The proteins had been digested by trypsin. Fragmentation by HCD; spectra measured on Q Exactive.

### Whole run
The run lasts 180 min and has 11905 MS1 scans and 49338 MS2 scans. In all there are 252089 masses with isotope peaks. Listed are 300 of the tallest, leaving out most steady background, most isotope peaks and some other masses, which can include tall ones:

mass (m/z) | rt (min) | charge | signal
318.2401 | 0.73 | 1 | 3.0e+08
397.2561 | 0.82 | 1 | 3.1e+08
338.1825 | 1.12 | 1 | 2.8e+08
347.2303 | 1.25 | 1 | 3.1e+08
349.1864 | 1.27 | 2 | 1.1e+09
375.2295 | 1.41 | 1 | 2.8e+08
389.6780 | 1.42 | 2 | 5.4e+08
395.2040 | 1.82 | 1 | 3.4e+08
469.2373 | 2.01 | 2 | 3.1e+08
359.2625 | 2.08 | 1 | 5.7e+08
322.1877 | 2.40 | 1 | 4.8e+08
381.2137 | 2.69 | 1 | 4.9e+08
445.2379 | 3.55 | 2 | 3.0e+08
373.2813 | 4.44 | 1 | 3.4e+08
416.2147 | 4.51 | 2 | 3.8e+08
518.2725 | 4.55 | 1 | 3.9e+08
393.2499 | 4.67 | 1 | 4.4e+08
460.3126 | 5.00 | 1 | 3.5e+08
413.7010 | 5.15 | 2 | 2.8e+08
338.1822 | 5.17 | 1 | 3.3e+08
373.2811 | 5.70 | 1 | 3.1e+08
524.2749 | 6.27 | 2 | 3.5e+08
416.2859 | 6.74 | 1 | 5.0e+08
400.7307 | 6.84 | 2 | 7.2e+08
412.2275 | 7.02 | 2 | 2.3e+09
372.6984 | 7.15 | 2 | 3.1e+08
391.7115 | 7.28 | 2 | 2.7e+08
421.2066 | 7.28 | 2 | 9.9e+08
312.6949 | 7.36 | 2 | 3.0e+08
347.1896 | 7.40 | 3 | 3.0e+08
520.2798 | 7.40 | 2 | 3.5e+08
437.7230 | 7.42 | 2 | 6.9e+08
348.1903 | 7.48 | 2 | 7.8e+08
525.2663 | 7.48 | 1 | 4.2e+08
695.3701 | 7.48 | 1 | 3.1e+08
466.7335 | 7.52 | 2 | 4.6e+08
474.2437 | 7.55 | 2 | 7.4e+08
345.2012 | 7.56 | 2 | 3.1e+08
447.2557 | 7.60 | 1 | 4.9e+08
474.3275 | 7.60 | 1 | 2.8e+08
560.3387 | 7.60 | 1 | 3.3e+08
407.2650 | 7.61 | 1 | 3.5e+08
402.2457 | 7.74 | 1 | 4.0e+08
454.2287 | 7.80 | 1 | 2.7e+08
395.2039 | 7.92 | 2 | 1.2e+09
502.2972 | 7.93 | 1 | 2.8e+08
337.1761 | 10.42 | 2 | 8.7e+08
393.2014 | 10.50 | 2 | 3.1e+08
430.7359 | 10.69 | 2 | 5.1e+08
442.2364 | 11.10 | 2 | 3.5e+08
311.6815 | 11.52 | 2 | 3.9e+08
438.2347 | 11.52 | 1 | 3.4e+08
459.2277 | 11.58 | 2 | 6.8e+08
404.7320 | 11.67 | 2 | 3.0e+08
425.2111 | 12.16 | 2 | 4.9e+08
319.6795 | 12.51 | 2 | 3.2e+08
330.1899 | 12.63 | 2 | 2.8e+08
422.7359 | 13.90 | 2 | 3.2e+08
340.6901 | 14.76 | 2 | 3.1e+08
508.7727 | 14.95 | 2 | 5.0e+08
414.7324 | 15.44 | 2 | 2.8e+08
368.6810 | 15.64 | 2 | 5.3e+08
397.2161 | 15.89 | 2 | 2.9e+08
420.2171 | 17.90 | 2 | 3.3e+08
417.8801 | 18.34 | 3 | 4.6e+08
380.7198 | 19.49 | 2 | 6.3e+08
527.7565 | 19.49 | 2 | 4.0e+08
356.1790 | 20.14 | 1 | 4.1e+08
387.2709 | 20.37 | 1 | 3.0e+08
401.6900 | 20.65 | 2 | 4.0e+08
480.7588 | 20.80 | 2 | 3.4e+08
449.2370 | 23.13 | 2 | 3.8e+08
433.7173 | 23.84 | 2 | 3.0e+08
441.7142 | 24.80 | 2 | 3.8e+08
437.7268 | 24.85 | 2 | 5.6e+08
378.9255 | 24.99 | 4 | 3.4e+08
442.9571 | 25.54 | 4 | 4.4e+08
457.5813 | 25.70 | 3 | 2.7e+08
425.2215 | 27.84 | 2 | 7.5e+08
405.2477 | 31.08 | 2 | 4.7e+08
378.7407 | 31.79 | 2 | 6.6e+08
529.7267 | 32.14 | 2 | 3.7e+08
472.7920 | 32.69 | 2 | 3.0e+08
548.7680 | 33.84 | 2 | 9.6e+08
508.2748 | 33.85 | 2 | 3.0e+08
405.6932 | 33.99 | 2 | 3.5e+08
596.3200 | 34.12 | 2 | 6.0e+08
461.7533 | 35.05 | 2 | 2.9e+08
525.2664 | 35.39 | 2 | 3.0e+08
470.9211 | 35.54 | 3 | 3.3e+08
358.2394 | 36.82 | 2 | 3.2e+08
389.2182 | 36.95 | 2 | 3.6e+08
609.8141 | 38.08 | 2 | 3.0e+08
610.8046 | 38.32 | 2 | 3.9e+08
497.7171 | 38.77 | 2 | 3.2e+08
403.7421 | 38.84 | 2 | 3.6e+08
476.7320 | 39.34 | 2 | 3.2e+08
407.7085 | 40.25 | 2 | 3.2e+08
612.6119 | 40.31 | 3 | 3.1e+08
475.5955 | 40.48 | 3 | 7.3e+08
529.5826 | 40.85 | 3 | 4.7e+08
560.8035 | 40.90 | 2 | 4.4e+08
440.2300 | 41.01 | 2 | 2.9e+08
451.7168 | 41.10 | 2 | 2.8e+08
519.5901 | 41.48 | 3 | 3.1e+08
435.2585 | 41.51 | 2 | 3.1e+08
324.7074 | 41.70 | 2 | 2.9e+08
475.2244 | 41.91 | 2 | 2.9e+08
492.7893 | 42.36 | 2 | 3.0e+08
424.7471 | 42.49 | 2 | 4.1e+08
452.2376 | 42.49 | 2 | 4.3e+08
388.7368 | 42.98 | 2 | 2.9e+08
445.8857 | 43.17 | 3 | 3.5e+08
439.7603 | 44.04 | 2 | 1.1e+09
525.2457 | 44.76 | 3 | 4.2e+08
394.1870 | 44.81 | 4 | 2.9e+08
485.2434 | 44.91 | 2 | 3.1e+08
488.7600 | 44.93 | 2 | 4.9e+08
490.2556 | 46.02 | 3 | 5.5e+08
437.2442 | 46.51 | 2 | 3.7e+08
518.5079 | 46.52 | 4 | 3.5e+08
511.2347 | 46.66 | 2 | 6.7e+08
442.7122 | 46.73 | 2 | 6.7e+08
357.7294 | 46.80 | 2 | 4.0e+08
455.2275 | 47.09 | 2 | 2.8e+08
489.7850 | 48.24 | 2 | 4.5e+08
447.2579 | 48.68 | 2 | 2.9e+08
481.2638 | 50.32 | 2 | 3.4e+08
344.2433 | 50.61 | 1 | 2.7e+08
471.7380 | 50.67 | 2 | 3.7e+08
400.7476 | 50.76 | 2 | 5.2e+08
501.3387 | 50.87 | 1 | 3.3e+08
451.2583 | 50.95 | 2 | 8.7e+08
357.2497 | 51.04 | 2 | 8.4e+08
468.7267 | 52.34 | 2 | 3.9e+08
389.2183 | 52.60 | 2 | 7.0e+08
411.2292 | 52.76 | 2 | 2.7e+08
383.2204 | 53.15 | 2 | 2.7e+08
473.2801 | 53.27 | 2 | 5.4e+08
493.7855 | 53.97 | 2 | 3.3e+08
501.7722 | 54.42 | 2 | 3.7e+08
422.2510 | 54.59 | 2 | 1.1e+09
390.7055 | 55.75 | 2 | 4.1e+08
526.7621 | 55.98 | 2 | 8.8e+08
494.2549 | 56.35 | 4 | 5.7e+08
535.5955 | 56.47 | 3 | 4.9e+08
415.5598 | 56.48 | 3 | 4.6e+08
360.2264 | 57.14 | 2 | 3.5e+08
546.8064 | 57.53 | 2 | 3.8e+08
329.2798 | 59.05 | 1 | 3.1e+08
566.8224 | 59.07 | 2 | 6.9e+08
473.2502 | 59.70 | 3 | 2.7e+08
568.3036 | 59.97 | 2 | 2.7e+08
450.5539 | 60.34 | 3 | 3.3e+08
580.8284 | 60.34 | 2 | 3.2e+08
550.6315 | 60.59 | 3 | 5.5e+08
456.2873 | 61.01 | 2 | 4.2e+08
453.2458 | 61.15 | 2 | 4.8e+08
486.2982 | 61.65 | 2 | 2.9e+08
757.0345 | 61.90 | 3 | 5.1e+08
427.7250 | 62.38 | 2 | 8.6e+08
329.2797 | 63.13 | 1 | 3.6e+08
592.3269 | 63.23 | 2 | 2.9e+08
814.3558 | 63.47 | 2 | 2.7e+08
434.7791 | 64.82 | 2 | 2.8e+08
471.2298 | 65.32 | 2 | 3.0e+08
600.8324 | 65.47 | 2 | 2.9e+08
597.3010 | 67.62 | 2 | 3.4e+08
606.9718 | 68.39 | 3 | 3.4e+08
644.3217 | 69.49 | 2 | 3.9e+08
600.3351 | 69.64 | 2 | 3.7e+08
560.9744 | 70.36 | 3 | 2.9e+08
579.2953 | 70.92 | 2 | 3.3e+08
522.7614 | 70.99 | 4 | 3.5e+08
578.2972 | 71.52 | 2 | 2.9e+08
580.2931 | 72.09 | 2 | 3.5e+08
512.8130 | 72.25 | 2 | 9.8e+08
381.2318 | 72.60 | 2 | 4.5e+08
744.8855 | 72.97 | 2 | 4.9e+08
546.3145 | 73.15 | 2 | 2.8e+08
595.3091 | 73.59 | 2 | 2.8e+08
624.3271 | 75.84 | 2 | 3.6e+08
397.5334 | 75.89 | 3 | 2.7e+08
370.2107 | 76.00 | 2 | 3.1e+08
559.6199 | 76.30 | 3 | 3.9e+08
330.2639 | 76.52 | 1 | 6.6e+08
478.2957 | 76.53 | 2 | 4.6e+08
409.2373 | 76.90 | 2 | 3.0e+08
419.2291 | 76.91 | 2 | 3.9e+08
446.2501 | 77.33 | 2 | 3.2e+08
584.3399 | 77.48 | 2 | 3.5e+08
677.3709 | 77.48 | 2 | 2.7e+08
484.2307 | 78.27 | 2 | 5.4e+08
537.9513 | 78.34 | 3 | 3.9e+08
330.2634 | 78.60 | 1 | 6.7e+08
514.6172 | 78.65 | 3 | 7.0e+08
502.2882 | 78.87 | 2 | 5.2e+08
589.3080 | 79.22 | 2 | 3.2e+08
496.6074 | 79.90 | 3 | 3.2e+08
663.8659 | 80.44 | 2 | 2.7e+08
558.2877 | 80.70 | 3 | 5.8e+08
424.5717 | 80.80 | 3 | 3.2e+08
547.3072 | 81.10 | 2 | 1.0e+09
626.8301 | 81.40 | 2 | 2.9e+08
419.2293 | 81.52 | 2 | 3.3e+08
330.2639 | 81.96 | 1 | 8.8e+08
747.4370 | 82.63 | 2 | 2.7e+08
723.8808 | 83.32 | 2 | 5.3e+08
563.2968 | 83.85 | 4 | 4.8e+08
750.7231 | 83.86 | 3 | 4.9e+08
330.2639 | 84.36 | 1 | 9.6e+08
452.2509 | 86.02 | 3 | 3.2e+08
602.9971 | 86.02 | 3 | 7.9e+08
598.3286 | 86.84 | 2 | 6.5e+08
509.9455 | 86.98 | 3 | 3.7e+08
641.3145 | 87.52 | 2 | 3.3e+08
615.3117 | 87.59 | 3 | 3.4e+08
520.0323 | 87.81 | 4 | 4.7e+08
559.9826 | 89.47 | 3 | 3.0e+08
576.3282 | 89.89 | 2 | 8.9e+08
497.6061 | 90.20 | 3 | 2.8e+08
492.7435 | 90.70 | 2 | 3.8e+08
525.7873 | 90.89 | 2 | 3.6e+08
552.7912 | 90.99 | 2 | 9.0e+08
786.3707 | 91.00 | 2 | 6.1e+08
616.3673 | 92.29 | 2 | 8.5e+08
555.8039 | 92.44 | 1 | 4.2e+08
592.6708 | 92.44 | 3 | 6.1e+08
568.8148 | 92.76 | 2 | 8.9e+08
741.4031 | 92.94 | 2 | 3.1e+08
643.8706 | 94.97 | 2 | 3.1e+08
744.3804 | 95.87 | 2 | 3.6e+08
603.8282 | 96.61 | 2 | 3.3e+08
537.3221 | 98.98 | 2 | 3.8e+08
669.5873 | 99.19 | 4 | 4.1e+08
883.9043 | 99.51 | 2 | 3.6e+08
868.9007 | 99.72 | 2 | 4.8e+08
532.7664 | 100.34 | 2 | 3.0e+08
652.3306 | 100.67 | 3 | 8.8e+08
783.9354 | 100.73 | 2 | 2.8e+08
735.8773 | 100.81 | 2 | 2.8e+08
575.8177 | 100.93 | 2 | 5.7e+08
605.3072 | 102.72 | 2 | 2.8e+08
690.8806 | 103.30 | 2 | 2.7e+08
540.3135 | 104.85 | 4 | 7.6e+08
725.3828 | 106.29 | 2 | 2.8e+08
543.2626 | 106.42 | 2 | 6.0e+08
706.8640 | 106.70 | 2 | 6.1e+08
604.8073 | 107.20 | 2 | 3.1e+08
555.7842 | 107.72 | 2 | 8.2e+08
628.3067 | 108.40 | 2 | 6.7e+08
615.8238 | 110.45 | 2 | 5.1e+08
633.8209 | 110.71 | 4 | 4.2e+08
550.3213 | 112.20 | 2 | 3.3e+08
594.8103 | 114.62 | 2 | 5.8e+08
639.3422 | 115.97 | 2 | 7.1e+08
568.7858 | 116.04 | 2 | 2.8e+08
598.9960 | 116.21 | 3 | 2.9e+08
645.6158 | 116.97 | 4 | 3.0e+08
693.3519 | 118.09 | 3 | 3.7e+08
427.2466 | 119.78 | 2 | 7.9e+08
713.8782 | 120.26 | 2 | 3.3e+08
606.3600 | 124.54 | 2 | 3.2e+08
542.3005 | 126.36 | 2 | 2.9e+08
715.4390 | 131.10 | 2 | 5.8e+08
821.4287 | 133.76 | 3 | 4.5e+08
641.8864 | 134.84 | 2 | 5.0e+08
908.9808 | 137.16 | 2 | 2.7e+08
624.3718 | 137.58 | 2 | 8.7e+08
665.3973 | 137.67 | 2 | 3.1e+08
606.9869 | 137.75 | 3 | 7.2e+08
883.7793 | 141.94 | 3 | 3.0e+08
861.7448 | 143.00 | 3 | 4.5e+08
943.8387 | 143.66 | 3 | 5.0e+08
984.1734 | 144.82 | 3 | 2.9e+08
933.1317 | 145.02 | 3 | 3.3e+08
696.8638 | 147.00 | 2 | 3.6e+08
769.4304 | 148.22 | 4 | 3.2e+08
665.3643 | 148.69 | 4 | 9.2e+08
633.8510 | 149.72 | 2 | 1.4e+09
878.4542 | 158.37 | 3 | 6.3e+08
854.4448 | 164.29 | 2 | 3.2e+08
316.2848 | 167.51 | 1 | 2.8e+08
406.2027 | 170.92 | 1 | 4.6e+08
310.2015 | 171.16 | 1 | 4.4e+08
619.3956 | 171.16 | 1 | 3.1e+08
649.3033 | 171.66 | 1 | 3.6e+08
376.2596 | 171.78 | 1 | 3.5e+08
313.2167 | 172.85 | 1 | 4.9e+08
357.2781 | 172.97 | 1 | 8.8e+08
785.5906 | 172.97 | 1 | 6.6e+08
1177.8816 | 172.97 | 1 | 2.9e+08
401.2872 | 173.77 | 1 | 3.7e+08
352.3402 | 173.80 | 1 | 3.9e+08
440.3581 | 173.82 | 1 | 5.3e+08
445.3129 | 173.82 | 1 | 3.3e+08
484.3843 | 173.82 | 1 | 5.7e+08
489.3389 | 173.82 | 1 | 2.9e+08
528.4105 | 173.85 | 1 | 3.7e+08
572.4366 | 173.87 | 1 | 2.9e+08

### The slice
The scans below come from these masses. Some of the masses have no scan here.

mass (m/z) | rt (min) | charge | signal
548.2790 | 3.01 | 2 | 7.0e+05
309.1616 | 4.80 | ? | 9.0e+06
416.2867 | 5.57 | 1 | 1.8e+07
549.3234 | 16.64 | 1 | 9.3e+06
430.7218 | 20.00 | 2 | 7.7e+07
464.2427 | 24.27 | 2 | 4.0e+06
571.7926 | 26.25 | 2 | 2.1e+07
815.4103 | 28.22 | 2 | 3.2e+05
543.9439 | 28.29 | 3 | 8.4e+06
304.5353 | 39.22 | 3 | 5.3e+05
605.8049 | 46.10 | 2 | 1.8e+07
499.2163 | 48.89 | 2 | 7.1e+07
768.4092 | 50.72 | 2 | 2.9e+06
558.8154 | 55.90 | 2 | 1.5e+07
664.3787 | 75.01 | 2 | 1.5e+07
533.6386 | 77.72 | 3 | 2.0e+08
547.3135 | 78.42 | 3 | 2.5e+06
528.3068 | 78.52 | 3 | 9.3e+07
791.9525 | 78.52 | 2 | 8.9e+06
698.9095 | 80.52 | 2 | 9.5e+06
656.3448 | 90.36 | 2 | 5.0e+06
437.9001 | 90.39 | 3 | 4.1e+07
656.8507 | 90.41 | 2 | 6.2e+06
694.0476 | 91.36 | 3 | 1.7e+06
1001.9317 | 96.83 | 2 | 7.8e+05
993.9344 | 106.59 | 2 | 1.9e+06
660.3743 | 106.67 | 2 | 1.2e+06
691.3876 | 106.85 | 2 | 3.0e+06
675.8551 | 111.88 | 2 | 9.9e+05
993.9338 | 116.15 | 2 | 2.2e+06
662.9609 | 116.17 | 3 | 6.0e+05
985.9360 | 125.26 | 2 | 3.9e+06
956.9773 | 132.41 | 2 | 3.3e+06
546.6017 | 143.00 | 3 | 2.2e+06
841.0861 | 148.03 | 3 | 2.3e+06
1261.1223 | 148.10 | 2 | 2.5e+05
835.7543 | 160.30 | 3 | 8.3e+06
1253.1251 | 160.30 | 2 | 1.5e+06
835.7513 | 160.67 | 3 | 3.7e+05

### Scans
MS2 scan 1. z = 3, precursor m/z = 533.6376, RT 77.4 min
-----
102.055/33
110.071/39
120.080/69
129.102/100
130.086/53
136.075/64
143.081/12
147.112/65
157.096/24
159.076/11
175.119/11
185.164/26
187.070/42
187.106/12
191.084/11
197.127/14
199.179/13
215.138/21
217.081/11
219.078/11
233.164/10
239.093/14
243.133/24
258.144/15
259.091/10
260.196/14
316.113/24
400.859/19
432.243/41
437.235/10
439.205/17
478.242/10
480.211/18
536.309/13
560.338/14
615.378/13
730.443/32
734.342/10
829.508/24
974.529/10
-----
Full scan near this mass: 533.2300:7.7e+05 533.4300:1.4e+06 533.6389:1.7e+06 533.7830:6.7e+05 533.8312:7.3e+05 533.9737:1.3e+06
What each peak is: 102.055: imm E | 129.102: a2 | 130.086: y1-NH3 | 147.112: y1 | 157.096: b2 | 258.144: a3 | 316.113: internal GEE | 432.243: y4 | 560.338: y5 | 730.443: y7 | 829.508: y8
Possible peptides: {"VGEEIEIVGIKP(ox)TAK": "40%"}

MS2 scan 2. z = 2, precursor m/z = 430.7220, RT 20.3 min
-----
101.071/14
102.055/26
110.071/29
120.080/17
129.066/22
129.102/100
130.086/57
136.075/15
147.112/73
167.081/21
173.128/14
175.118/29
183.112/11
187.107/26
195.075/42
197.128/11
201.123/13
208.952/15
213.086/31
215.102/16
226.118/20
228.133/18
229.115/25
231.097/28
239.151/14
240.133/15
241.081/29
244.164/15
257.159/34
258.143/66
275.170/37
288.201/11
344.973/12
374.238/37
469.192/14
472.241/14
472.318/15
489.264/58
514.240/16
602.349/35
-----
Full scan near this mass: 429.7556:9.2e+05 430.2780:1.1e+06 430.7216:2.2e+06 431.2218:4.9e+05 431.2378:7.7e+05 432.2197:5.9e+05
What each peak is: 101.071: imm Q | 102.055: a1 | 129.102: y1-H2O | 130.086: y1-NH3 | 147.112: y1 | 187.107: internal DV-CO | 201.123: internal LD-CO | 215.102: internal DV | 228.133: internal VQ | 229.115: internal LD | 231.097: a2 | 241.081: b2-H2O | 257.159: y2-H2O | 258.143: y2-NH3 | 275.170: y2 | 374.238: y3 | 469.192: b4-H2O | 472.241: y4-NH3 | 489.264: y4 | 602.349: y5
Possible peptides: {"EELDVQK": "95%"}

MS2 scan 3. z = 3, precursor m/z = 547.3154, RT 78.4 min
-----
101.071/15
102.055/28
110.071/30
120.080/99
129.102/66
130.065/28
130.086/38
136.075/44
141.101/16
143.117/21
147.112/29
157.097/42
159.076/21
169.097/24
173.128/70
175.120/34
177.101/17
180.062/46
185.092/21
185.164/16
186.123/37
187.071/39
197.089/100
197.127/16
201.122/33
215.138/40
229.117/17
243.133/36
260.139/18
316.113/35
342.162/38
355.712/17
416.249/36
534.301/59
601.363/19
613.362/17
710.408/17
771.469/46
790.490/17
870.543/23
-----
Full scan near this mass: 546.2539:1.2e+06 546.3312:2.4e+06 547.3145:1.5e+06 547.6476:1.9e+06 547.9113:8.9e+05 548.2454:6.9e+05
What each peak is: 102.055: imm E | 129.102: a2 | 130.086: y1-NH3 | 147.112: y1 | 157.097: b2 | 201.122: y2-NH3 | 316.113: internal GEE | 416.249: y4 | 601.363: y5 | 771.469: y7 | 870.543: y8
Possible peptides: {"VGEEIEIVGIK(cam)PTAK": "40%"}

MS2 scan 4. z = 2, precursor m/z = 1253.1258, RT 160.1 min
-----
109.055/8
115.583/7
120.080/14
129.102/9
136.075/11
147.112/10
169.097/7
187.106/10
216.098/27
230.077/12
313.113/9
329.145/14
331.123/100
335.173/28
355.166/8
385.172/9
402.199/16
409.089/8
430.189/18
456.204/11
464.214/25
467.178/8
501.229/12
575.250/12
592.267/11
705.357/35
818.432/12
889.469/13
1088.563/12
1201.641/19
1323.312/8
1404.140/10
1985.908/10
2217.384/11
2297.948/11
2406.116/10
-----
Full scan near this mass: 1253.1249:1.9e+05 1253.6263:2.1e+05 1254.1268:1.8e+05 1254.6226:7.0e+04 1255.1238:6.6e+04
What each peak is: 129.102: y1-H2O | 147.112: y1 | 216.098: b2 | 230.077: internal ND | 313.113: b3-H2O | 329.145: internal NDV | 331.123: b3 | 335.173: y3 | 430.189: b4 | 464.214: y4 | 501.229: b5 | 575.250: y5-NH3 | 592.267: y5 | 705.357: y6 | 818.432: y7 | 889.469: y8 | 1088.563: y10 | 1201.641: y11
Possible peptides: {"TNDVAGDGTTTATVLAQAILQEGMK": "99%"}

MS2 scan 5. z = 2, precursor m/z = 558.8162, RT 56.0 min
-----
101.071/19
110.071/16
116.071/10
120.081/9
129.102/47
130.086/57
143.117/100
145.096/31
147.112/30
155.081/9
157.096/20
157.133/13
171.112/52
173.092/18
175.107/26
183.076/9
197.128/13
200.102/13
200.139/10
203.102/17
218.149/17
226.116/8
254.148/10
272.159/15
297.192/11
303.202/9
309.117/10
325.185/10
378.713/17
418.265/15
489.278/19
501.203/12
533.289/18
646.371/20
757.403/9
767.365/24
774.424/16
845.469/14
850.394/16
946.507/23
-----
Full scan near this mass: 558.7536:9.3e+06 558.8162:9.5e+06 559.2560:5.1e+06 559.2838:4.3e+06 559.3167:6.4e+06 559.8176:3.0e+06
What each peak is: 101.071: imm Q | 129.102: y1-H2O | 130.086: y1-NH3 | 143.117: a2 | 145.096: internal TA-CO | 147.112: y1 | 155.081: internal TA-H2O | 171.112: b2 | 173.092: internal TA | 200.102: internal AQ | 200.139: y2-H2O | 218.149: y2 | 254.148: b3-H2O | 272.159: b3 | 325.185: b4-H2O | 378.713: y7-H2O^2 | 418.265: y4 | 533.289: y5 | 646.371: y6 | 757.403: y7-NH3 | 774.424: y7 | 845.469: y8 | 946.507: y9
Possible peptides: {"AVTAQIDSLAK": "99%"}

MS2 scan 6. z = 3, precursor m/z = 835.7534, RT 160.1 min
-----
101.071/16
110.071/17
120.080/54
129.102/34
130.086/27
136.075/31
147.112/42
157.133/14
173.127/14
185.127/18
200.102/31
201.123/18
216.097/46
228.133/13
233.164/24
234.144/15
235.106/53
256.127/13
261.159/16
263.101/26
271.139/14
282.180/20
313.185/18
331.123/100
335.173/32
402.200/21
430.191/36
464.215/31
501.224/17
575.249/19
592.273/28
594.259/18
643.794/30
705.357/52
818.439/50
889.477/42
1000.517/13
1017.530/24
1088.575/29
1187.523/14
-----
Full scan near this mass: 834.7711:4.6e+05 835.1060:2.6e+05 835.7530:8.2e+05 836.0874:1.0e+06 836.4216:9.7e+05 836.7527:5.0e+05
Same neutral mass as scan 4, in a different charge state and at about the same time. Recurring here: scan 4's y1, y3, y4, y5, y6, y7, y8 and y10.
What each peak is: 101.071: imm Q | 129.102: y1-H2O | 130.086: y1-NH3 | 147.112: y1 | 157.133: internal LA-CO | 173.127: internal TV-CO | 185.127: internal LA | 200.102: internal AQ | 201.123: internal TV | 216.097: b2 | 228.133: internal VAG | 271.139: internal AQA | 313.185: internal LAQ | 331.123: b3 | 335.173: y3 | 402.200: a4 | 430.191: b4 | 464.215: y4 | 501.224: b5 | 575.249: y5-NH3 | 592.273: y5 | 705.357: y6 | 818.439: y7 | 889.477: y8 | 1000.517: y9-NH3 | 1017.530: y9 | 1088.575: y10
Possible peptides: {"TNDVAGDGTTTATVLAQAILQEGMK": "99%"}

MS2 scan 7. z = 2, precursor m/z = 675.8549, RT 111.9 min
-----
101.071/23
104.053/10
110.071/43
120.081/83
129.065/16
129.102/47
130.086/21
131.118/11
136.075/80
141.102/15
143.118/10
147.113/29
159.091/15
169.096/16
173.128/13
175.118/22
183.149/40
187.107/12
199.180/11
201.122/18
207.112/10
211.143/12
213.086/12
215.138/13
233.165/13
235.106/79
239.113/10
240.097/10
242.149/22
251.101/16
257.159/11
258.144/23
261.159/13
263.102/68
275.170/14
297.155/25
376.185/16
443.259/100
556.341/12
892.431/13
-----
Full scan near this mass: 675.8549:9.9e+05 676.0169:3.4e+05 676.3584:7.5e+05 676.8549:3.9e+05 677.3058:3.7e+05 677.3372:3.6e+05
What each peak is: 101.071: imm Q | 120.081: imm F | 129.102: y1-H2O | 130.086: y1-NH3 | 136.075: imm Y | 141.102: internal PA-CO | 147.113: y1 | 169.096: internal PA | 183.149: internal LP-CO | 211.143: internal LP | 233.165: internal FL-CO | 235.106: a2 | 242.149: internal LQ | 257.159: y2-H2O | 258.144: y2-NH3 | 261.159: internal FL | 263.102: b2 | 275.170: y2 | 297.155: internal PAQ | 376.185: b3 | 443.259: y4 | 556.341: y5
Possible peptides: {"DFLQQYLPAQK": "99%"}

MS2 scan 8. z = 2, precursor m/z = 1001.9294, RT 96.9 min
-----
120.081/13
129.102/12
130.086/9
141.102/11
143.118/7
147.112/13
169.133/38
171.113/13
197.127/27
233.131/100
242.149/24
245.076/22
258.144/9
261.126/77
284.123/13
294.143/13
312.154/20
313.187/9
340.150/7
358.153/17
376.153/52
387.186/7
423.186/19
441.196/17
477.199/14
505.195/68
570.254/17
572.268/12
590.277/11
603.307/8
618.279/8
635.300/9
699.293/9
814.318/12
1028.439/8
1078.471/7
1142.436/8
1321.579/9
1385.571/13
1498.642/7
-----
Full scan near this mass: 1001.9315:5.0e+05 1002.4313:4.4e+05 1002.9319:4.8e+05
What each peak is: 120.081: imm F | 129.102: y1-H2O | 130.086: y1-NH3 | 143.118: internal IG-CO | 147.112: y1 | 171.113: internal IG | 197.127: b2-CH4SO | 233.131: a2 | 245.076: internal DE | 258.144: y2-H2O | 261.126: b2 | 312.154: b3-CH4SO | 376.153: b3 | 387.186: internal EIGS | 423.186: y3 | 441.196: b4-CH4SO | 477.199: a4 | 505.195: b4 | 570.254: y4 | 590.277: a5 | 618.279: b5 | 635.300: y5-CH4SO | 699.293: y5 | 814.318: y6 | 1321.579: y12-CH4SO | 1385.571: y12 | 1498.642: y13
Possible peptides: {"M(ox)LDEIGSVDNVDEFM(ox)EK": "99%"}

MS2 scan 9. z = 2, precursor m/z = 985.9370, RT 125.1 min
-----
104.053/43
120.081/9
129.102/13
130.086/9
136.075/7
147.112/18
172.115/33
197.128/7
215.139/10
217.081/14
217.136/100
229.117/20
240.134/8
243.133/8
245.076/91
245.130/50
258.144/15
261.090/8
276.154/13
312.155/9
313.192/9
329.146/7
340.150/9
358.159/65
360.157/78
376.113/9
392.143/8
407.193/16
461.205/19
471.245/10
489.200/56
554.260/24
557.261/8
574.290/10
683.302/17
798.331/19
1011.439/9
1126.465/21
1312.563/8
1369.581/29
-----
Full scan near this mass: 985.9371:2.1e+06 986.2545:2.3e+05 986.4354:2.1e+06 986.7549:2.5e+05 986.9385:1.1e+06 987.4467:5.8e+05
What each peak is: 104.053: imm M | 120.081: imm F | 129.102: y1-H2O | 130.086: y1-NH3 | 147.112: y1 | 215.139: internal EI-CO | 217.081: internal DE-CO | 217.136: a2 | 229.117: internal LD | 243.133: internal EI | 245.076: internal DE | 245.130: b2 | 258.144: y2-H2O | 261.090: internal ME | 276.154: y2 | 329.146: internal VDN | 340.150: internal LDE-H2O | 358.159: internal LDE | 360.157: b3 | 392.143: internal DEF | 407.193: y3 | 461.205: a4 | 471.245: internal LDEI | 489.200: b4 | 554.260: y4 | 683.302: y5 | 798.331: y6 | 1011.439: y8 | 1126.465: y9 | 1312.563: y11 | 1369.581: y12
Possible peptides: {"MLDEIGSVDNVDEFMEK": "99%"}

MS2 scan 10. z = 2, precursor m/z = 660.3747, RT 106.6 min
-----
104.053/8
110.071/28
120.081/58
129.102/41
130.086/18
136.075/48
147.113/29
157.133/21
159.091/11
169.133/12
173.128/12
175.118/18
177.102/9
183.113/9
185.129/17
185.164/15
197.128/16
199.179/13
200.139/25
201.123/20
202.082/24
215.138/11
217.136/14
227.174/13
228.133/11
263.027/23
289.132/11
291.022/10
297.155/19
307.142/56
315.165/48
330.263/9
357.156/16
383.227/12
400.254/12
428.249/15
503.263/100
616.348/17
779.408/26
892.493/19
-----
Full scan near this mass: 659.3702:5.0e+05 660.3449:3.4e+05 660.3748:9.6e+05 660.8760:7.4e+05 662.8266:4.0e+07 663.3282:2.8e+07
What each peak is: 129.102: y1-H2O | 130.086: y1-NH3 | 136.075: imm Y | 147.113: y1 | 169.133: internal PV-CO | 173.128: a2 | 183.113: b2-H2O | 197.128: internal PV | 199.179: internal LL-CO | 200.139: internal NL-CO | 201.123: b2 | 202.082: internal SN | 227.174: internal LL | 228.133: internal NL | 289.132: y2-H2O | 297.155: b3-H2O | 307.142: y2 | 315.165: b3 | 357.156: internal PVC(cam) | 400.254: a4 | 428.249: b4 | 503.263: y4 | 616.348: y5 | 779.408: y6 | 892.493: y7
Possible peptides: {"ISNLLYLPVC(cam)K": "99%"}

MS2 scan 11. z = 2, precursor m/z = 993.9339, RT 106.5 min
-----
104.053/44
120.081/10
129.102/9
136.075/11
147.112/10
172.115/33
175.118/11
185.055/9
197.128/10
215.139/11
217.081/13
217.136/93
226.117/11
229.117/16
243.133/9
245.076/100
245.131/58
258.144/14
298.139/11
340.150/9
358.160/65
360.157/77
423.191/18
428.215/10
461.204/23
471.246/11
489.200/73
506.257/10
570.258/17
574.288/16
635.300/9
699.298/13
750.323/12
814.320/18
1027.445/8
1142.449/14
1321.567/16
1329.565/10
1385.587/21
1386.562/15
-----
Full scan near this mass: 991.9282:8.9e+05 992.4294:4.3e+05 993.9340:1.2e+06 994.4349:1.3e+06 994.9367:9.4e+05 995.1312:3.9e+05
Relative to scan 8, this peptide measures about 15.99 Da lighter. Recurring here: that scan's y1, y3, y4, y5, y6 and y12. Shifted by that mass: scan 8's b2 to 245.131, b3 to 360.157, b4 to 489.200.
What each peak is: 104.053: imm M | 120.081: imm F | 129.102: y1-H2O | 147.112: y1 | 215.139: internal EI-CO | 217.081: internal DE-CO | 217.136: a2 | 229.117: internal LD | 243.133: internal EI | 245.076: internal DE | 245.131: b2 | 258.144: y2-H2O | 340.150: internal LDE-H2O | 358.160: internal LDE | 360.157: b3 | 423.191: y3 | 428.215: internal VDNV | 461.204: a4 | 471.246: internal LDEI | 489.200: b4 | 506.257: y4-CH4SO | 570.258: y4 | 635.300: y5-CH4SO | 699.298: y5 | 750.323: y6-CH4SO | 814.320: y6 | 1027.445: y8 | 1385.587: y12
Possible peptides: {"MLDEIGSVDNVDEFM(ox)EK": "99%"}

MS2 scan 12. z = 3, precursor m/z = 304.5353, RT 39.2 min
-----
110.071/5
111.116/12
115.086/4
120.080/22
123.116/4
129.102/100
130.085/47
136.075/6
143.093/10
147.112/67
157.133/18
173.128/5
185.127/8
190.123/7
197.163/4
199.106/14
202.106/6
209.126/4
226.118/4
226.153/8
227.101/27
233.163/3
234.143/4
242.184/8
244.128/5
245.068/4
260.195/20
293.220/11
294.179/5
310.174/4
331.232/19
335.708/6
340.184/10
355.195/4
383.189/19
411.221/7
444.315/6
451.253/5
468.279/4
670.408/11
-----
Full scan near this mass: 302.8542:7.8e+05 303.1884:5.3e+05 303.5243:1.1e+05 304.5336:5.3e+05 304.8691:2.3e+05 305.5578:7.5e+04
What each peak is: 129.102: y1-H2O | 130.085: y1-NH3 | 147.112: y1 | 242.184: b2 | 260.195: y2 | 331.232: y3 | 335.708: y6^2 | 340.184: internal PEI | 355.195: internal KPE | 411.221: internal PEIA | 444.315: y4 | 451.253: b4-NH3 | 468.279: b4 | 670.408: y6
Possible peptides: {"LKPEIALK": "99%"}

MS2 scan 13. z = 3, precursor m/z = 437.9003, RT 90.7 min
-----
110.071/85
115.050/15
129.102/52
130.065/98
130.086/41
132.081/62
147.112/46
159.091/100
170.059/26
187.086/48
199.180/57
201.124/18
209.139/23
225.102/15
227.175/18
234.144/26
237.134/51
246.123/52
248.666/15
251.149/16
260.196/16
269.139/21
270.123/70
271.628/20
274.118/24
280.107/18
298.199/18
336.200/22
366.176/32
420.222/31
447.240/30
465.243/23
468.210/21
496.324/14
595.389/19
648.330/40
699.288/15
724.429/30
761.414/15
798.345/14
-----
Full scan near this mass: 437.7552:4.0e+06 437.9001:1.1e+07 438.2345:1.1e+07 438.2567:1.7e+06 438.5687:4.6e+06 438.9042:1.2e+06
What each peak is: 110.071: imm H | 129.102: y1-H2O | 130.086: y1-NH3 | 147.112: y1 | 159.091: imm W | 248.666: y4^2 | 260.196: y2 | 298.199: y5^2 | 336.200: internal VHV | 366.176: internal EVH | 447.240: y7-NH3^2 | 465.243: internal EVHV | 468.210: b7-H2O^2 | 496.324: y4 | 595.389: y5 | 699.288: b5-H2O | 724.429: y6 | 798.345: b6-H2O
Possible peptides: {"QWSWEVHVIK": "99%"}

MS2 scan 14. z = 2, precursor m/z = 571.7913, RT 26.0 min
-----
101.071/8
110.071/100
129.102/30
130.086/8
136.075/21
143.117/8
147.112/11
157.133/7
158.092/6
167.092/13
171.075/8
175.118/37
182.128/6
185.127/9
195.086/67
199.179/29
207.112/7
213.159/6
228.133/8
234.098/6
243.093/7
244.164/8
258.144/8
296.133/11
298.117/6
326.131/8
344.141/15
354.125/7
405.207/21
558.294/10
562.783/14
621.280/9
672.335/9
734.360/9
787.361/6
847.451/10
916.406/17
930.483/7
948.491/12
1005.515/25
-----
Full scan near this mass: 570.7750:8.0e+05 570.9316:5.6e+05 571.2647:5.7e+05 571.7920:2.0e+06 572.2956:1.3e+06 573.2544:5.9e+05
What each peak is: 110.071: imm H | 158.092: y1-NH3 | 167.092: a2 | 175.118: y1 | 195.086: b2 | 296.133: b3 | 405.207: y3 | 562.783: precursor-H2O^2 | 621.280: y5 | 734.360: y6 | 847.451: y7 | 930.483: y8-H2O | 948.491: y8 | 1005.515: y9
Possible peptides: {"HGTLLTDTER": "99%"}
Likely co-fragmented peptide: LIEDNPSQAR, charge 2, m/z 571.79; its peaks: 558.294: y5 | 672.335: y6 | 787.361: y7 | 916.406: y8

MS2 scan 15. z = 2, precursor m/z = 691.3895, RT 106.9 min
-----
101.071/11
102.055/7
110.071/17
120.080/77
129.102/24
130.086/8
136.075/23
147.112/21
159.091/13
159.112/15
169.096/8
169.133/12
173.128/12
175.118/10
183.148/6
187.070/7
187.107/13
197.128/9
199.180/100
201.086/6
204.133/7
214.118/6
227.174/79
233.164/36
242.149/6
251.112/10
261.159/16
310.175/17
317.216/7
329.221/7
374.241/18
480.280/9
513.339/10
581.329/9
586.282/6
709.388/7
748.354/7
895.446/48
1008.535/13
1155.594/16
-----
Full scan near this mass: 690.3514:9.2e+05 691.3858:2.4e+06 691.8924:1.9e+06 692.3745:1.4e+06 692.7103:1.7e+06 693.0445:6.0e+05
What each peak is: 101.071: imm Q | 102.055: imm E | 120.080: imm F | 129.102: y1-H2O | 130.086: y1-NH3 | 136.075: imm Y | 147.112: y1 | 187.070: internal GE | 199.180: a2 | 227.174: b2 | 233.164: internal IF-CO | 261.159: internal IF | 310.175: y2 | 374.241: b3 | 480.280: y4 | 581.329: y5 | 709.388: y6 | 895.446: y8 | 1008.535: y9 | 1155.594: y10
Possible peptides: {"LIFLGEQTGIYK": "99%"}

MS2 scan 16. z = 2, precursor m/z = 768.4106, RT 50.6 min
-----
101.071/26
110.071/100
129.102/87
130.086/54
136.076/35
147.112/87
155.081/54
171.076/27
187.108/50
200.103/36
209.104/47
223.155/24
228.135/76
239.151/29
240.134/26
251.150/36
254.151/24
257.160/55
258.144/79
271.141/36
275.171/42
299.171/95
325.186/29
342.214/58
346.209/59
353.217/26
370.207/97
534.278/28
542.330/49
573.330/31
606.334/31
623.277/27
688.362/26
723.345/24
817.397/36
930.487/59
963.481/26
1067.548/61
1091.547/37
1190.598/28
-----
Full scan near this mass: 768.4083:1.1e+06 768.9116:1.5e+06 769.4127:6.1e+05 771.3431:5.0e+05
What each peak is: 101.071: a2 | 110.071: imm H | 129.102: y1-H2O | 130.086: y1-NH3 | 147.112: y1 | 200.103: internal AQ | 223.155: internal HI-CO | 228.135: b3 | 251.150: internal HI | 257.160: y2-H2O | 258.144: y2-NH3 | 275.171: y2 | 299.171: b4 | 342.214: a5 | 346.209: y3 | 370.207: b5 | 534.278: y9^2 | 573.330: y5 | 606.334: b7 | 688.362: y6 | 817.397: y7 | 930.487: y8 | 963.481: b10 | 1067.548: y9 | 1091.547: b11 | 1190.598: b12
Possible peptides: {"AGVAAVHIEDQVAQK": "99%"}

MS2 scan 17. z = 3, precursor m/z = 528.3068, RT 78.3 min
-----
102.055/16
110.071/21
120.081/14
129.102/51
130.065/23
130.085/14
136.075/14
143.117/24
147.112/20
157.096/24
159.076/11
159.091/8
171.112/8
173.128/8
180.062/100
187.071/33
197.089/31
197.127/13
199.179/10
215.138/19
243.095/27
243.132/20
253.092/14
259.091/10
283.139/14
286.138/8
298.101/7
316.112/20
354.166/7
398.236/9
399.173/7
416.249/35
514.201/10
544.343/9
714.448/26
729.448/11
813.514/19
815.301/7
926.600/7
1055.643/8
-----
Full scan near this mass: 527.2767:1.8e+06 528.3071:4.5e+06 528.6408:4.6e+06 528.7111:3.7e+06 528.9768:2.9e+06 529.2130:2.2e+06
What each peak is: 102.055: imm E | 129.102: a2 | 130.085: y1-NH3 | 147.112: y1 | 157.096: b2 | 286.138: b3 | 298.101: internal GEE-H2O | 316.112: internal GEE | 398.236: y4-H2O | 416.249: y4 | 544.343: y5 | 714.448: y7 | 813.514: y8 | 926.600: y9 | 1055.643: y10
Possible peptides: {"VGEEIEIVGIKPTAK": "99%"}

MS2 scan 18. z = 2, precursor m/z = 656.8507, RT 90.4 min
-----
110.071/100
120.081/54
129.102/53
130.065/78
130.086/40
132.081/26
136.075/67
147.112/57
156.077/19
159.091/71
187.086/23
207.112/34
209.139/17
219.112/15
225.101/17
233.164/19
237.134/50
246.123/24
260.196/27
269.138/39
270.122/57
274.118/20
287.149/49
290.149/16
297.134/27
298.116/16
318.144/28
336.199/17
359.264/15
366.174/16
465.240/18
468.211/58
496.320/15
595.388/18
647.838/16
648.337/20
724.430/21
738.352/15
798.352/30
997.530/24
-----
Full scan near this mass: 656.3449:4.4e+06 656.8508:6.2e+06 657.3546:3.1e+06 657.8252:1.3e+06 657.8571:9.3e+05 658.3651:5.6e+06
What each peak is: 110.071: imm H | 129.102: y1-H2O | 130.086: y1-NH3 | 147.112: y1 | 159.091: imm W | 209.139: internal VH-CO | 237.134: internal VH | 246.123: internal WS-CO | 260.196: y2 | 274.118: internal WS | 287.149: a2 | 297.134: b2-H2O | 298.116: b2-NH3 | 336.199: internal VHV | 359.264: y3 | 366.174: internal EVH | 465.240: internal EVHV | 468.211: b7-H2O^2 | 496.320: y4 | 595.388: y5 | 647.838: precursor-NH3^2 | 648.337: precursor-NH3^2+i | 724.430: y6 | 798.352: b6-H2O | 997.530: y8
Possible peptides: {"QWSWEVHVIK at M+1": "99%"}

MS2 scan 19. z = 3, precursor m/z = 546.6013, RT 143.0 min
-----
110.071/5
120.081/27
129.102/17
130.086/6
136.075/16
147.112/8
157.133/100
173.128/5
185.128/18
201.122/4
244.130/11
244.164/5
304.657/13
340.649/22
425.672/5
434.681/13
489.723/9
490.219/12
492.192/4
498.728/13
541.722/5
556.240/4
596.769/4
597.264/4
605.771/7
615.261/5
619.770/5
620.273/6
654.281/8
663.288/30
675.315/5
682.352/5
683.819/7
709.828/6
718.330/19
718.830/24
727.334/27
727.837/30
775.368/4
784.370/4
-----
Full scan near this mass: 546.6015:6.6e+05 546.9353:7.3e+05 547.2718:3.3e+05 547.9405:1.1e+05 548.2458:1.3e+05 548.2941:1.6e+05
What each peak is: nothing assigned
Possible peptides: no reliable match

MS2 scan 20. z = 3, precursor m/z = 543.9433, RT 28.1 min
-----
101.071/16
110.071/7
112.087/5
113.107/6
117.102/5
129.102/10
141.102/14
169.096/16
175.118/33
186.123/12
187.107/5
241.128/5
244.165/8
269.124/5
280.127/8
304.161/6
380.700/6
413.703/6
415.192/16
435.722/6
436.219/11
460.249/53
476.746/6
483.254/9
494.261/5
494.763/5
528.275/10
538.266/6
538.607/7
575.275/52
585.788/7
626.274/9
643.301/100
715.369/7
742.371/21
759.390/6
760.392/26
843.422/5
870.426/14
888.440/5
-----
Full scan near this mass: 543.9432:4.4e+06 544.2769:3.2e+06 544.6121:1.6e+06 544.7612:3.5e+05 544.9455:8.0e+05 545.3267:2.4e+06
What each peak is: 101.071: imm Q | 112.087: imm R-NH3 | 175.118: y1 | 269.124: b2-NH3 | 304.161: y2 | 380.700: y6^2 | 415.192: b3 | 435.722: b7^2 | 436.219: y7-NH3^2 | 460.249: y4 | 494.261: y8^2 | 494.763: y8^2+i | 528.275: b4 | 538.266: precursor-NH3^3 | 575.275: y5 | 585.788: b9^2 | 626.274: b5-NH3 | 643.301: b5 | 742.371: b6 | 760.392: y6 | 870.426: b7
Possible peptides: {"REELDVQK(cam)DGVER": "90%"}

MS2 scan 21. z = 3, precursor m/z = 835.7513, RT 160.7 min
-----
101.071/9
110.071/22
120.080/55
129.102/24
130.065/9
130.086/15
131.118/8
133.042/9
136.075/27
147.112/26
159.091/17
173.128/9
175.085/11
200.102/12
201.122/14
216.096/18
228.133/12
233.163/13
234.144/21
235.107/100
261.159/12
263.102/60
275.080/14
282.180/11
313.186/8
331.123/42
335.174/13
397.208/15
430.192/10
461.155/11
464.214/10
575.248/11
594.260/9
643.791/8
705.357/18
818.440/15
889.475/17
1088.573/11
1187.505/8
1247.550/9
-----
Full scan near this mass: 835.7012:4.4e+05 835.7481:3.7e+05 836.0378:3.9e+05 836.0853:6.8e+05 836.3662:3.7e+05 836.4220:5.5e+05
The same neutral mass as scan 4, in a different charge state. Recurring here: scan 4's b4, y1, y3, y4, y6, y7, y8 and y10.
What each peak is: 101.071: imm Q | 129.102: y1-H2O | 130.086: y1-NH3 | 147.112: y1 | 216.096: b2 | 228.133: internal VAG | 313.186: internal LAQ | 331.123: b3 | 335.174: y3 | 430.192: b4 | 464.214: y4 | 575.248: y5-NH3 | 705.357: y6 | 818.440: y7 | 889.475: y8 | 1088.573: y10 | 1187.505: b13-H2O
Possible peptides: {"TNDVAGDGTTTATVLAQAILQEGMK": "90%"}

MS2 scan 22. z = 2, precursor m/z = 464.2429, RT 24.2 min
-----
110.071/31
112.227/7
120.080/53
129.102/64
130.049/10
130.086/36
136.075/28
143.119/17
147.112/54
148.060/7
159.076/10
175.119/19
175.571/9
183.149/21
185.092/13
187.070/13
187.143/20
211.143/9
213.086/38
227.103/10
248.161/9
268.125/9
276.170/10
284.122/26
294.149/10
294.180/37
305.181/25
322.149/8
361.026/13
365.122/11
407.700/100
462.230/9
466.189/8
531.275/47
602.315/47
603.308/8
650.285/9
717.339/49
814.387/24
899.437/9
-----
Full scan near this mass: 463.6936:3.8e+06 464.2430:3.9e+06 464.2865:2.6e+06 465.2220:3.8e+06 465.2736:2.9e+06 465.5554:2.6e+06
What each peak is: 129.102: y1-H2O | 130.086: y1-NH3 | 147.112: y1 | 159.076: internal GT | 183.149: a2 | 185.092: internal PD-CO | 187.070: internal DA | 211.143: b2 | 213.086: internal PD | 227.103: internal PE | 248.161: y2 | 284.122: internal PDA | 305.181: y3 | 407.700: y8^2 | 531.275: y5 | 602.315: y6 | 717.339: y7 | 814.387: y8
Possible peptides: {"LPDAPEGTK": "99%"}

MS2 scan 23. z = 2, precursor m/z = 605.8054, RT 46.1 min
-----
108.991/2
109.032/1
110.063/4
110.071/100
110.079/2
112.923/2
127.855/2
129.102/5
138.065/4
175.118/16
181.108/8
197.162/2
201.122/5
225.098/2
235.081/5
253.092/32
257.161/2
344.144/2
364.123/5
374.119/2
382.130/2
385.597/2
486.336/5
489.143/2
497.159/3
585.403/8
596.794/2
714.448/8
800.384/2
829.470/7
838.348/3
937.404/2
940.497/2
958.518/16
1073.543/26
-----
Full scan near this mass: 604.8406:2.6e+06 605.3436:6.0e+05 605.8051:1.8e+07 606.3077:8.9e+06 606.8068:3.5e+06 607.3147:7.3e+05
What each peak is: nothing assigned
Possible peptides: no peptide assigned

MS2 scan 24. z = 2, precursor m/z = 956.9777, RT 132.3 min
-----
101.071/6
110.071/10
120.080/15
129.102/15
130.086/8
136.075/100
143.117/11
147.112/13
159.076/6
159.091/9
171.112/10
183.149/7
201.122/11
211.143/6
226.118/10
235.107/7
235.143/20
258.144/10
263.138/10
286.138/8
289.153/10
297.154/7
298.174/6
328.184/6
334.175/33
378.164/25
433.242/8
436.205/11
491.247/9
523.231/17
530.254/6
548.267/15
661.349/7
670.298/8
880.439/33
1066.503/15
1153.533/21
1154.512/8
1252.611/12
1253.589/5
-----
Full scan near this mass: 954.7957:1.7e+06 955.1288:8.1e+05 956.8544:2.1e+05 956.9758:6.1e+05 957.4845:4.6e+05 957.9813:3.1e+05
What each peak is: 120.080: imm F | 129.102: y1-H2O | 130.086: y1-NH3 | 136.075: imm Y | 143.117: a2 | 147.112: y1 | 171.112: b2 | 183.149: internal PL-CO | 211.143: internal PL | 235.107: internal FS | 235.143: internal YV-CO | 263.138: internal YV | 328.184: internal VDI | 334.175: b3 | 378.164: internal YVD | 433.242: b4 | 436.205: y4 | 491.247: internal IYVD | 523.231: y5 | 530.254: b5-H2O | 548.267: b5 | 661.349: b6 | 670.298: y6 | 880.439: y8 | 1066.503: y10 | 1153.533: y11 | 1252.611: y12
Possible peptides: {"GIYVDIVSGEPLFSSSDK": "99%"}

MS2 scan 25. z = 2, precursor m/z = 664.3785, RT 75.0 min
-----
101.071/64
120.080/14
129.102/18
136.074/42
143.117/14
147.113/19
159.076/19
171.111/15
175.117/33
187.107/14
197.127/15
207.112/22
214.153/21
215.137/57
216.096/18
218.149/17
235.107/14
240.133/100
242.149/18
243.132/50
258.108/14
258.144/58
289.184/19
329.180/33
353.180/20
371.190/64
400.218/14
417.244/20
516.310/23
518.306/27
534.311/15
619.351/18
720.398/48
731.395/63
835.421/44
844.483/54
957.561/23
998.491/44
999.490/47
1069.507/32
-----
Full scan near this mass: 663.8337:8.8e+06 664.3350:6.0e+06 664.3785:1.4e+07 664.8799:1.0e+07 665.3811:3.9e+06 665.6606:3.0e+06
What each peak is: 101.071: imm Q | 129.102: y1-H2O | 147.113: y1 | 215.137: a2 | 218.149: y2 | 243.132: b2 | 289.184: y3 | 353.180: b3-H2O | 371.190: b3 | 400.218: y4-NH3 | 417.244: y4 | 516.310: y5 | 534.311: y10-H2O^2 | 731.395: y7 | 844.483: y8 | 957.561: y9
Possible peptides: {"LEQLLSQVQAAK": "99%"}
Likely co-fragmented peptide: ASVAYDTTPFVR, charge 2, m/z 663.83; its peaks: 159.076: b2 | 175.117: y1 | 258.144: b3 | 329.180: b4 | 518.306: y4 | 619.351: y5 | 720.398: y6 | 835.421: y7 | 998.491: y8

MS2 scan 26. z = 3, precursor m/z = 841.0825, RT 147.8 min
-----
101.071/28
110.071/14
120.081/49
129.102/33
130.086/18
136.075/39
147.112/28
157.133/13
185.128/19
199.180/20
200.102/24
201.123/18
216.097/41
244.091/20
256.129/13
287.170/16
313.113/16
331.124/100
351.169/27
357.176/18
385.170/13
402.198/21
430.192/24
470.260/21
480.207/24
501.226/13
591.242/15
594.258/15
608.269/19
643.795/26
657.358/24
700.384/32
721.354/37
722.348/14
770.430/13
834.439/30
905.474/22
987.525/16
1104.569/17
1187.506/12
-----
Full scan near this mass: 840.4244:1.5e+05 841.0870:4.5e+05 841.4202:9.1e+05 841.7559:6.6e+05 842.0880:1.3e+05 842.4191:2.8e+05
Relative to scan 6, this peptide measures about 15.99 Da heavier. Shared peaks include that scan's b2, b3, b4, b5 and y1. Shifted by that mass: that scan's y3 to 351.169, y4 to 480.207, y5 to 608.269, y6 to 721.354, y7 to 834.439.
What each peak is: 101.071: imm Q | 129.102: y1-H2O | 130.086: y1-NH3 | 147.112: y1 | 157.133: internal LA-CO | 185.128: internal LA | 200.102: internal AQ | 201.123: internal TV | 216.097: b2 | 244.091: internal AGD | 287.170: y3-CH4SO | 313.113: b3-H2O | 331.124: b3 | 351.169: y3 | 402.198: a4 | 430.192: b4 | 480.207: y4 | 501.226: b5 | 591.242: y5-NH3 | 608.269: y5 | 657.358: y6-CH4SO | 700.384: y13-H2O^2 | 721.354: y6 | 834.439: y7 | 905.474: y8 | 1104.569: y10 | 1187.506: b13-H2O
Possible peptides: {"TNDVAGDGTTTATVLAQAILQEGM(ox)K": "99%"}

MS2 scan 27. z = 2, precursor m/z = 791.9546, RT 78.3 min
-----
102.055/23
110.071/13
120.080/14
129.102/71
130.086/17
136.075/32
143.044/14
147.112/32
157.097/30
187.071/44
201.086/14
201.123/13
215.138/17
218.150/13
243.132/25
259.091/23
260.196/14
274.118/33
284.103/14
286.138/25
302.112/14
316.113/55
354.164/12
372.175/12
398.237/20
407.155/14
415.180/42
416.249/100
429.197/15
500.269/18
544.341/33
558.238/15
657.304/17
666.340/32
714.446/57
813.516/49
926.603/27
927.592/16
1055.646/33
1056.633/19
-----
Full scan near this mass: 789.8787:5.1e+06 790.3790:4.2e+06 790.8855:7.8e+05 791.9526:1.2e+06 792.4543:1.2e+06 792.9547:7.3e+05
The same neutral mass as scan 17, at another charge and at about the same time. The peaks in common include that scan's b3, y1, y4, y5, y7, y8, y9 and y10.
What each peak is: 102.055: imm E | 129.102: a2 | 130.086: y1-NH3 | 147.112: y1 | 157.097: b2 | 187.071: internal GE | 201.123: y2-NH3 | 215.138: internal EI-CO | 218.150: y2 | 243.132: internal EI | 259.091: internal EE | 286.138: b3 | 316.113: internal GEE | 354.164: internal EEI-H2O | 372.175: internal EEI | 398.237: y4-H2O | 415.180: b4 | 416.249: y4 | 429.197: internal GEEI | 544.341: y5 | 657.304: b6 | 714.446: y7 | 813.516: y8 | 926.603: y9 | 1055.646: y10
Possible peptides: {"VGEEIEIVGIKPTAK": "99%"}

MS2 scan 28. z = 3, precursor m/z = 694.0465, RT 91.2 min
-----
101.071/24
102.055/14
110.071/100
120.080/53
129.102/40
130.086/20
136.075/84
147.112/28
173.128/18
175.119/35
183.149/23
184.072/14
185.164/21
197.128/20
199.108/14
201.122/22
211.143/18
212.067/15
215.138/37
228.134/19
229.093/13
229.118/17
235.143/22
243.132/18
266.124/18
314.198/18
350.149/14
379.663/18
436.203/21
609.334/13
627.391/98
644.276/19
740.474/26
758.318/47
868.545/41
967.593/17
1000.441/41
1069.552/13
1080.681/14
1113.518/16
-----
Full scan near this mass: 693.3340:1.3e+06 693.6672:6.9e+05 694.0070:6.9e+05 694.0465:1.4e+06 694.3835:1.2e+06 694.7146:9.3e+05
What each peak is: 101.071: imm Q | 102.055: imm E | 110.071: imm H | 136.075: imm Y | 175.119: y1 | 183.149: internal LP-CO | 211.143: internal LP | 215.138: internal LE-CO | 228.134: internal NL | 243.132: internal LE | 266.124: b2 | 314.198: y5^2 | 379.663: b6^2 | 436.203: b7^2 | 627.391: y5 | 644.276: b5 | 740.474: y6 | 758.318: b6 | 868.545: y7 | 967.593: y8 | 1000.441: b8 | 1080.681: y9 | 1113.518: b9
Possible peptides: {"HQSYQNLELVQLPNLKR": "99%"}

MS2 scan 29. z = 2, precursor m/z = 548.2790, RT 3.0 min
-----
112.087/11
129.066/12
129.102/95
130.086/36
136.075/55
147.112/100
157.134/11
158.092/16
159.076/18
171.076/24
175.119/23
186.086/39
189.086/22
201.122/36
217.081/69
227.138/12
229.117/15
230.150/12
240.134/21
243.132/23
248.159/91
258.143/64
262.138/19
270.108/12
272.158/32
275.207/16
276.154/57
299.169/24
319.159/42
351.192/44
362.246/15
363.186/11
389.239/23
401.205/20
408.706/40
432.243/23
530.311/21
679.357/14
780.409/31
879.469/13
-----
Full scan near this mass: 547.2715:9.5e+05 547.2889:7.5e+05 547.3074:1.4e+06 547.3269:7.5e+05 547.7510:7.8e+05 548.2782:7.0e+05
What each peak is: 129.102: y1-H2O | 130.086: y1-NH3 | 147.112: y1 | 189.086: a2 | 217.081: b2 | 275.207: y2 | 679.357: y6 | 780.409: y7 | 879.469: y8
Possible peptides: {"TDVTTTSDKK": "99%"}

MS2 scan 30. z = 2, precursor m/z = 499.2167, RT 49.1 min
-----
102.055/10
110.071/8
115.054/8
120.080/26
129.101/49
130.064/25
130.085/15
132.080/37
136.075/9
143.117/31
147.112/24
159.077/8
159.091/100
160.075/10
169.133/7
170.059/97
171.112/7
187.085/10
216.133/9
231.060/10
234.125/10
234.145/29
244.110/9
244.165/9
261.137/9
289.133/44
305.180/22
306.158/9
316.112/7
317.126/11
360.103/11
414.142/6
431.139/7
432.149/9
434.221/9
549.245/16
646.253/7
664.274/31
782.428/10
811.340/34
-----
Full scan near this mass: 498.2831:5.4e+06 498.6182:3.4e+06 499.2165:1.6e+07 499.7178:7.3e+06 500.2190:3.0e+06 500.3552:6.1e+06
What each peak is: 102.055: imm E | 120.080: imm F | 129.101: y1-H2O | 130.085: y1-NH3 | 147.112: y1 | 159.091: imm W | 216.133: y2-H2O | 231.060: internal DD | 234.145: y2 | 305.180: y3 | 306.158: a2 | 316.112: internal DEA | 360.103: internal DDE | 431.139: internal DDEA | 434.221: y4 | 549.245: y5 | 664.274: y6 | 811.340: y7
Possible peptides: {"WFDDEASK": "99%"}

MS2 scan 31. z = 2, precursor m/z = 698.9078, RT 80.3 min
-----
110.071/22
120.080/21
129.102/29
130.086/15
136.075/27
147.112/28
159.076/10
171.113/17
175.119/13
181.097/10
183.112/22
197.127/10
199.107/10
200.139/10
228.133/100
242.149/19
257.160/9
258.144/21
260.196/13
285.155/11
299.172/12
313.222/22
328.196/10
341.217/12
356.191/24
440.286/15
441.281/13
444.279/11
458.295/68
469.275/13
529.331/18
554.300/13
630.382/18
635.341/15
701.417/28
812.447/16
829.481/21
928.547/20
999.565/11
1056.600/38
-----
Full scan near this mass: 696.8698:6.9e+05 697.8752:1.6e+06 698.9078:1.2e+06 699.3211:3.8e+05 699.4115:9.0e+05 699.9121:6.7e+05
What each peak is: 129.102: y1-H2O | 130.086: y1-NH3 | 147.112: y1 | 171.113: internal IG | 181.097: internal PT-H2O | 199.107: internal PT | 200.139: a3 | 228.133: b3 | 242.149: internal IGA | 260.196: y2 | 299.172: internal AVQ | 313.222: a4 | 341.217: b4 | 356.191: internal GAVQ | 440.286: y4-H2O | 441.281: a6 | 458.295: y4 | 469.275: b6 | 529.331: y5 | 630.382: y6 | 701.417: y7 | 812.447: y8-NH3 | 829.481: y8 | 928.547: y9 | 1056.600: y11
Possible peptides: {"AGVIGAVQATAPTLK": "99%"}

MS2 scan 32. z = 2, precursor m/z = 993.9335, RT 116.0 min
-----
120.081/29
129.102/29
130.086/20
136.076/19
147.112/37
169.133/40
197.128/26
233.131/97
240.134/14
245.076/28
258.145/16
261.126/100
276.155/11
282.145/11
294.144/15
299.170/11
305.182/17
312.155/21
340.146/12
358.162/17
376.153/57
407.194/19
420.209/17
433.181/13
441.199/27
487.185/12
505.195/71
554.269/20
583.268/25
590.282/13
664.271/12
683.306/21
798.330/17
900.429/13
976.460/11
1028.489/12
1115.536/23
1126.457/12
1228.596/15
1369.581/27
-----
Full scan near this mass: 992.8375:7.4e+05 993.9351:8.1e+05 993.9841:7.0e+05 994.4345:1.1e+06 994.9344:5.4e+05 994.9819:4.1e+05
Compared with scan 8, this peptide measures about 15.99 Da lighter. Recurring here: that scan's b2, b3, b4 and y1. Shifted by that mass: that scan's y3 to 407.194, y4 to 554.269, y5 to 683.306, y6 to 798.330, y12 to 1369.581.
What each peak is: 120.081: imm F | 129.102: y1-H2O | 130.086: y1-NH3 | 147.112: y1 | 197.128: b2-CH4SO | 233.131: a2 | 245.076: internal DE | 258.145: y2-H2O | 261.126: b2 | 276.155: y2 | 312.155: b3-CH4SO | 358.162: internal LDE | 376.153: b3 | 407.194: y3 | 441.199: b4-CH4SO | 487.185: b4-H2O | 505.195: b4 | 554.269: y4 | 683.306: y5 | 798.330: y6 | 1126.457: y9 | 1369.581: y12
Possible peptides: {"M(ox)LDEIGSVDNVDEFMEK": "99%"}

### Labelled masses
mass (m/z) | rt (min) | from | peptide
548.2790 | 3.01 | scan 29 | TDVTTTSDKK
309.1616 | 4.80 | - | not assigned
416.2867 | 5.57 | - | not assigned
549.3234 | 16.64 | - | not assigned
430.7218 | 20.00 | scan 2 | EELDVQK
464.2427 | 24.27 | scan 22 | LPDAPEGTK
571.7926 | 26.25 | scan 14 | HGTLLTDTER
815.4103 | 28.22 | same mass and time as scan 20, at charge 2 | REELDVQK(cam)DGVER
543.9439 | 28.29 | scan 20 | REELDVQK(cam)DGVER
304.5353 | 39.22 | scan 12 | LKPEIALK
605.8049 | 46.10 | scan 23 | not assigned
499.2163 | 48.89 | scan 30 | WFDDEASK
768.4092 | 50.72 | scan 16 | AGVAAVHIEDQVAQK
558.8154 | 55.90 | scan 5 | AVTAQIDSLAK
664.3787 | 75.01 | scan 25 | LEQLLSQVQAAK
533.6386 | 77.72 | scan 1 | VGEEIEIVGIKP(ox)TAK (only a guess)
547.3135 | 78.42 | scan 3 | VGEEIEIVGIK(cam)PTAK (only a guess)
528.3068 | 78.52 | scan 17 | VGEEIEIVGIKPTAK
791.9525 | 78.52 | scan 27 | VGEEIEIVGIKPTAK
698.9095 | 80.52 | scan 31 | AGVIGAVQATAPTLK
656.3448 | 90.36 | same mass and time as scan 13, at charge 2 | QWSWEVHVIK
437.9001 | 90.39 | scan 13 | QWSWEVHVIK
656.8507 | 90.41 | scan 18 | QWSWEVHVIK at M+1
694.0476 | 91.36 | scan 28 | HQSYQNLELVQLPNLKR
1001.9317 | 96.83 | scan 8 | M(ox)LDEIGSVDNVDEFM(ox)EK
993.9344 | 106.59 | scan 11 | MLDEIGSVDNVDEFM(ox)EK
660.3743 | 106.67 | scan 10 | ISNLLYLPVC(cam)K
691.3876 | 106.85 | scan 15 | LIFLGEQTGIYK
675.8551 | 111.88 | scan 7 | DFLQQYLPAQK
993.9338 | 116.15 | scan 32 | M(ox)LDEIGSVDNVDEFMEK
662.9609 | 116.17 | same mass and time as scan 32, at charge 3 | M(ox)LDEIGSVDNVDEFMEK
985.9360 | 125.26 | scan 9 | MLDEIGSVDNVDEFMEK
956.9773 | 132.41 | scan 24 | GIYVDIVSGEPLFSSSDK
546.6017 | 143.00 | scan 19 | not assigned
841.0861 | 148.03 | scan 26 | TNDVAGDGTTTATVLAQAILQEGM(ox)K
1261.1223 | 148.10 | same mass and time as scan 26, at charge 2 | TNDVAGDGTTTATVLAQAILQEGM(ox)K
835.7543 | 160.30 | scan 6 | TNDVAGDGTTTATVLAQAILQEGMK
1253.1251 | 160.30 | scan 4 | TNDVAGDGTTTATVLAQAILQEGMK
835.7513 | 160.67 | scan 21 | TNDVAGDGTTTATVLAQAILQEGMK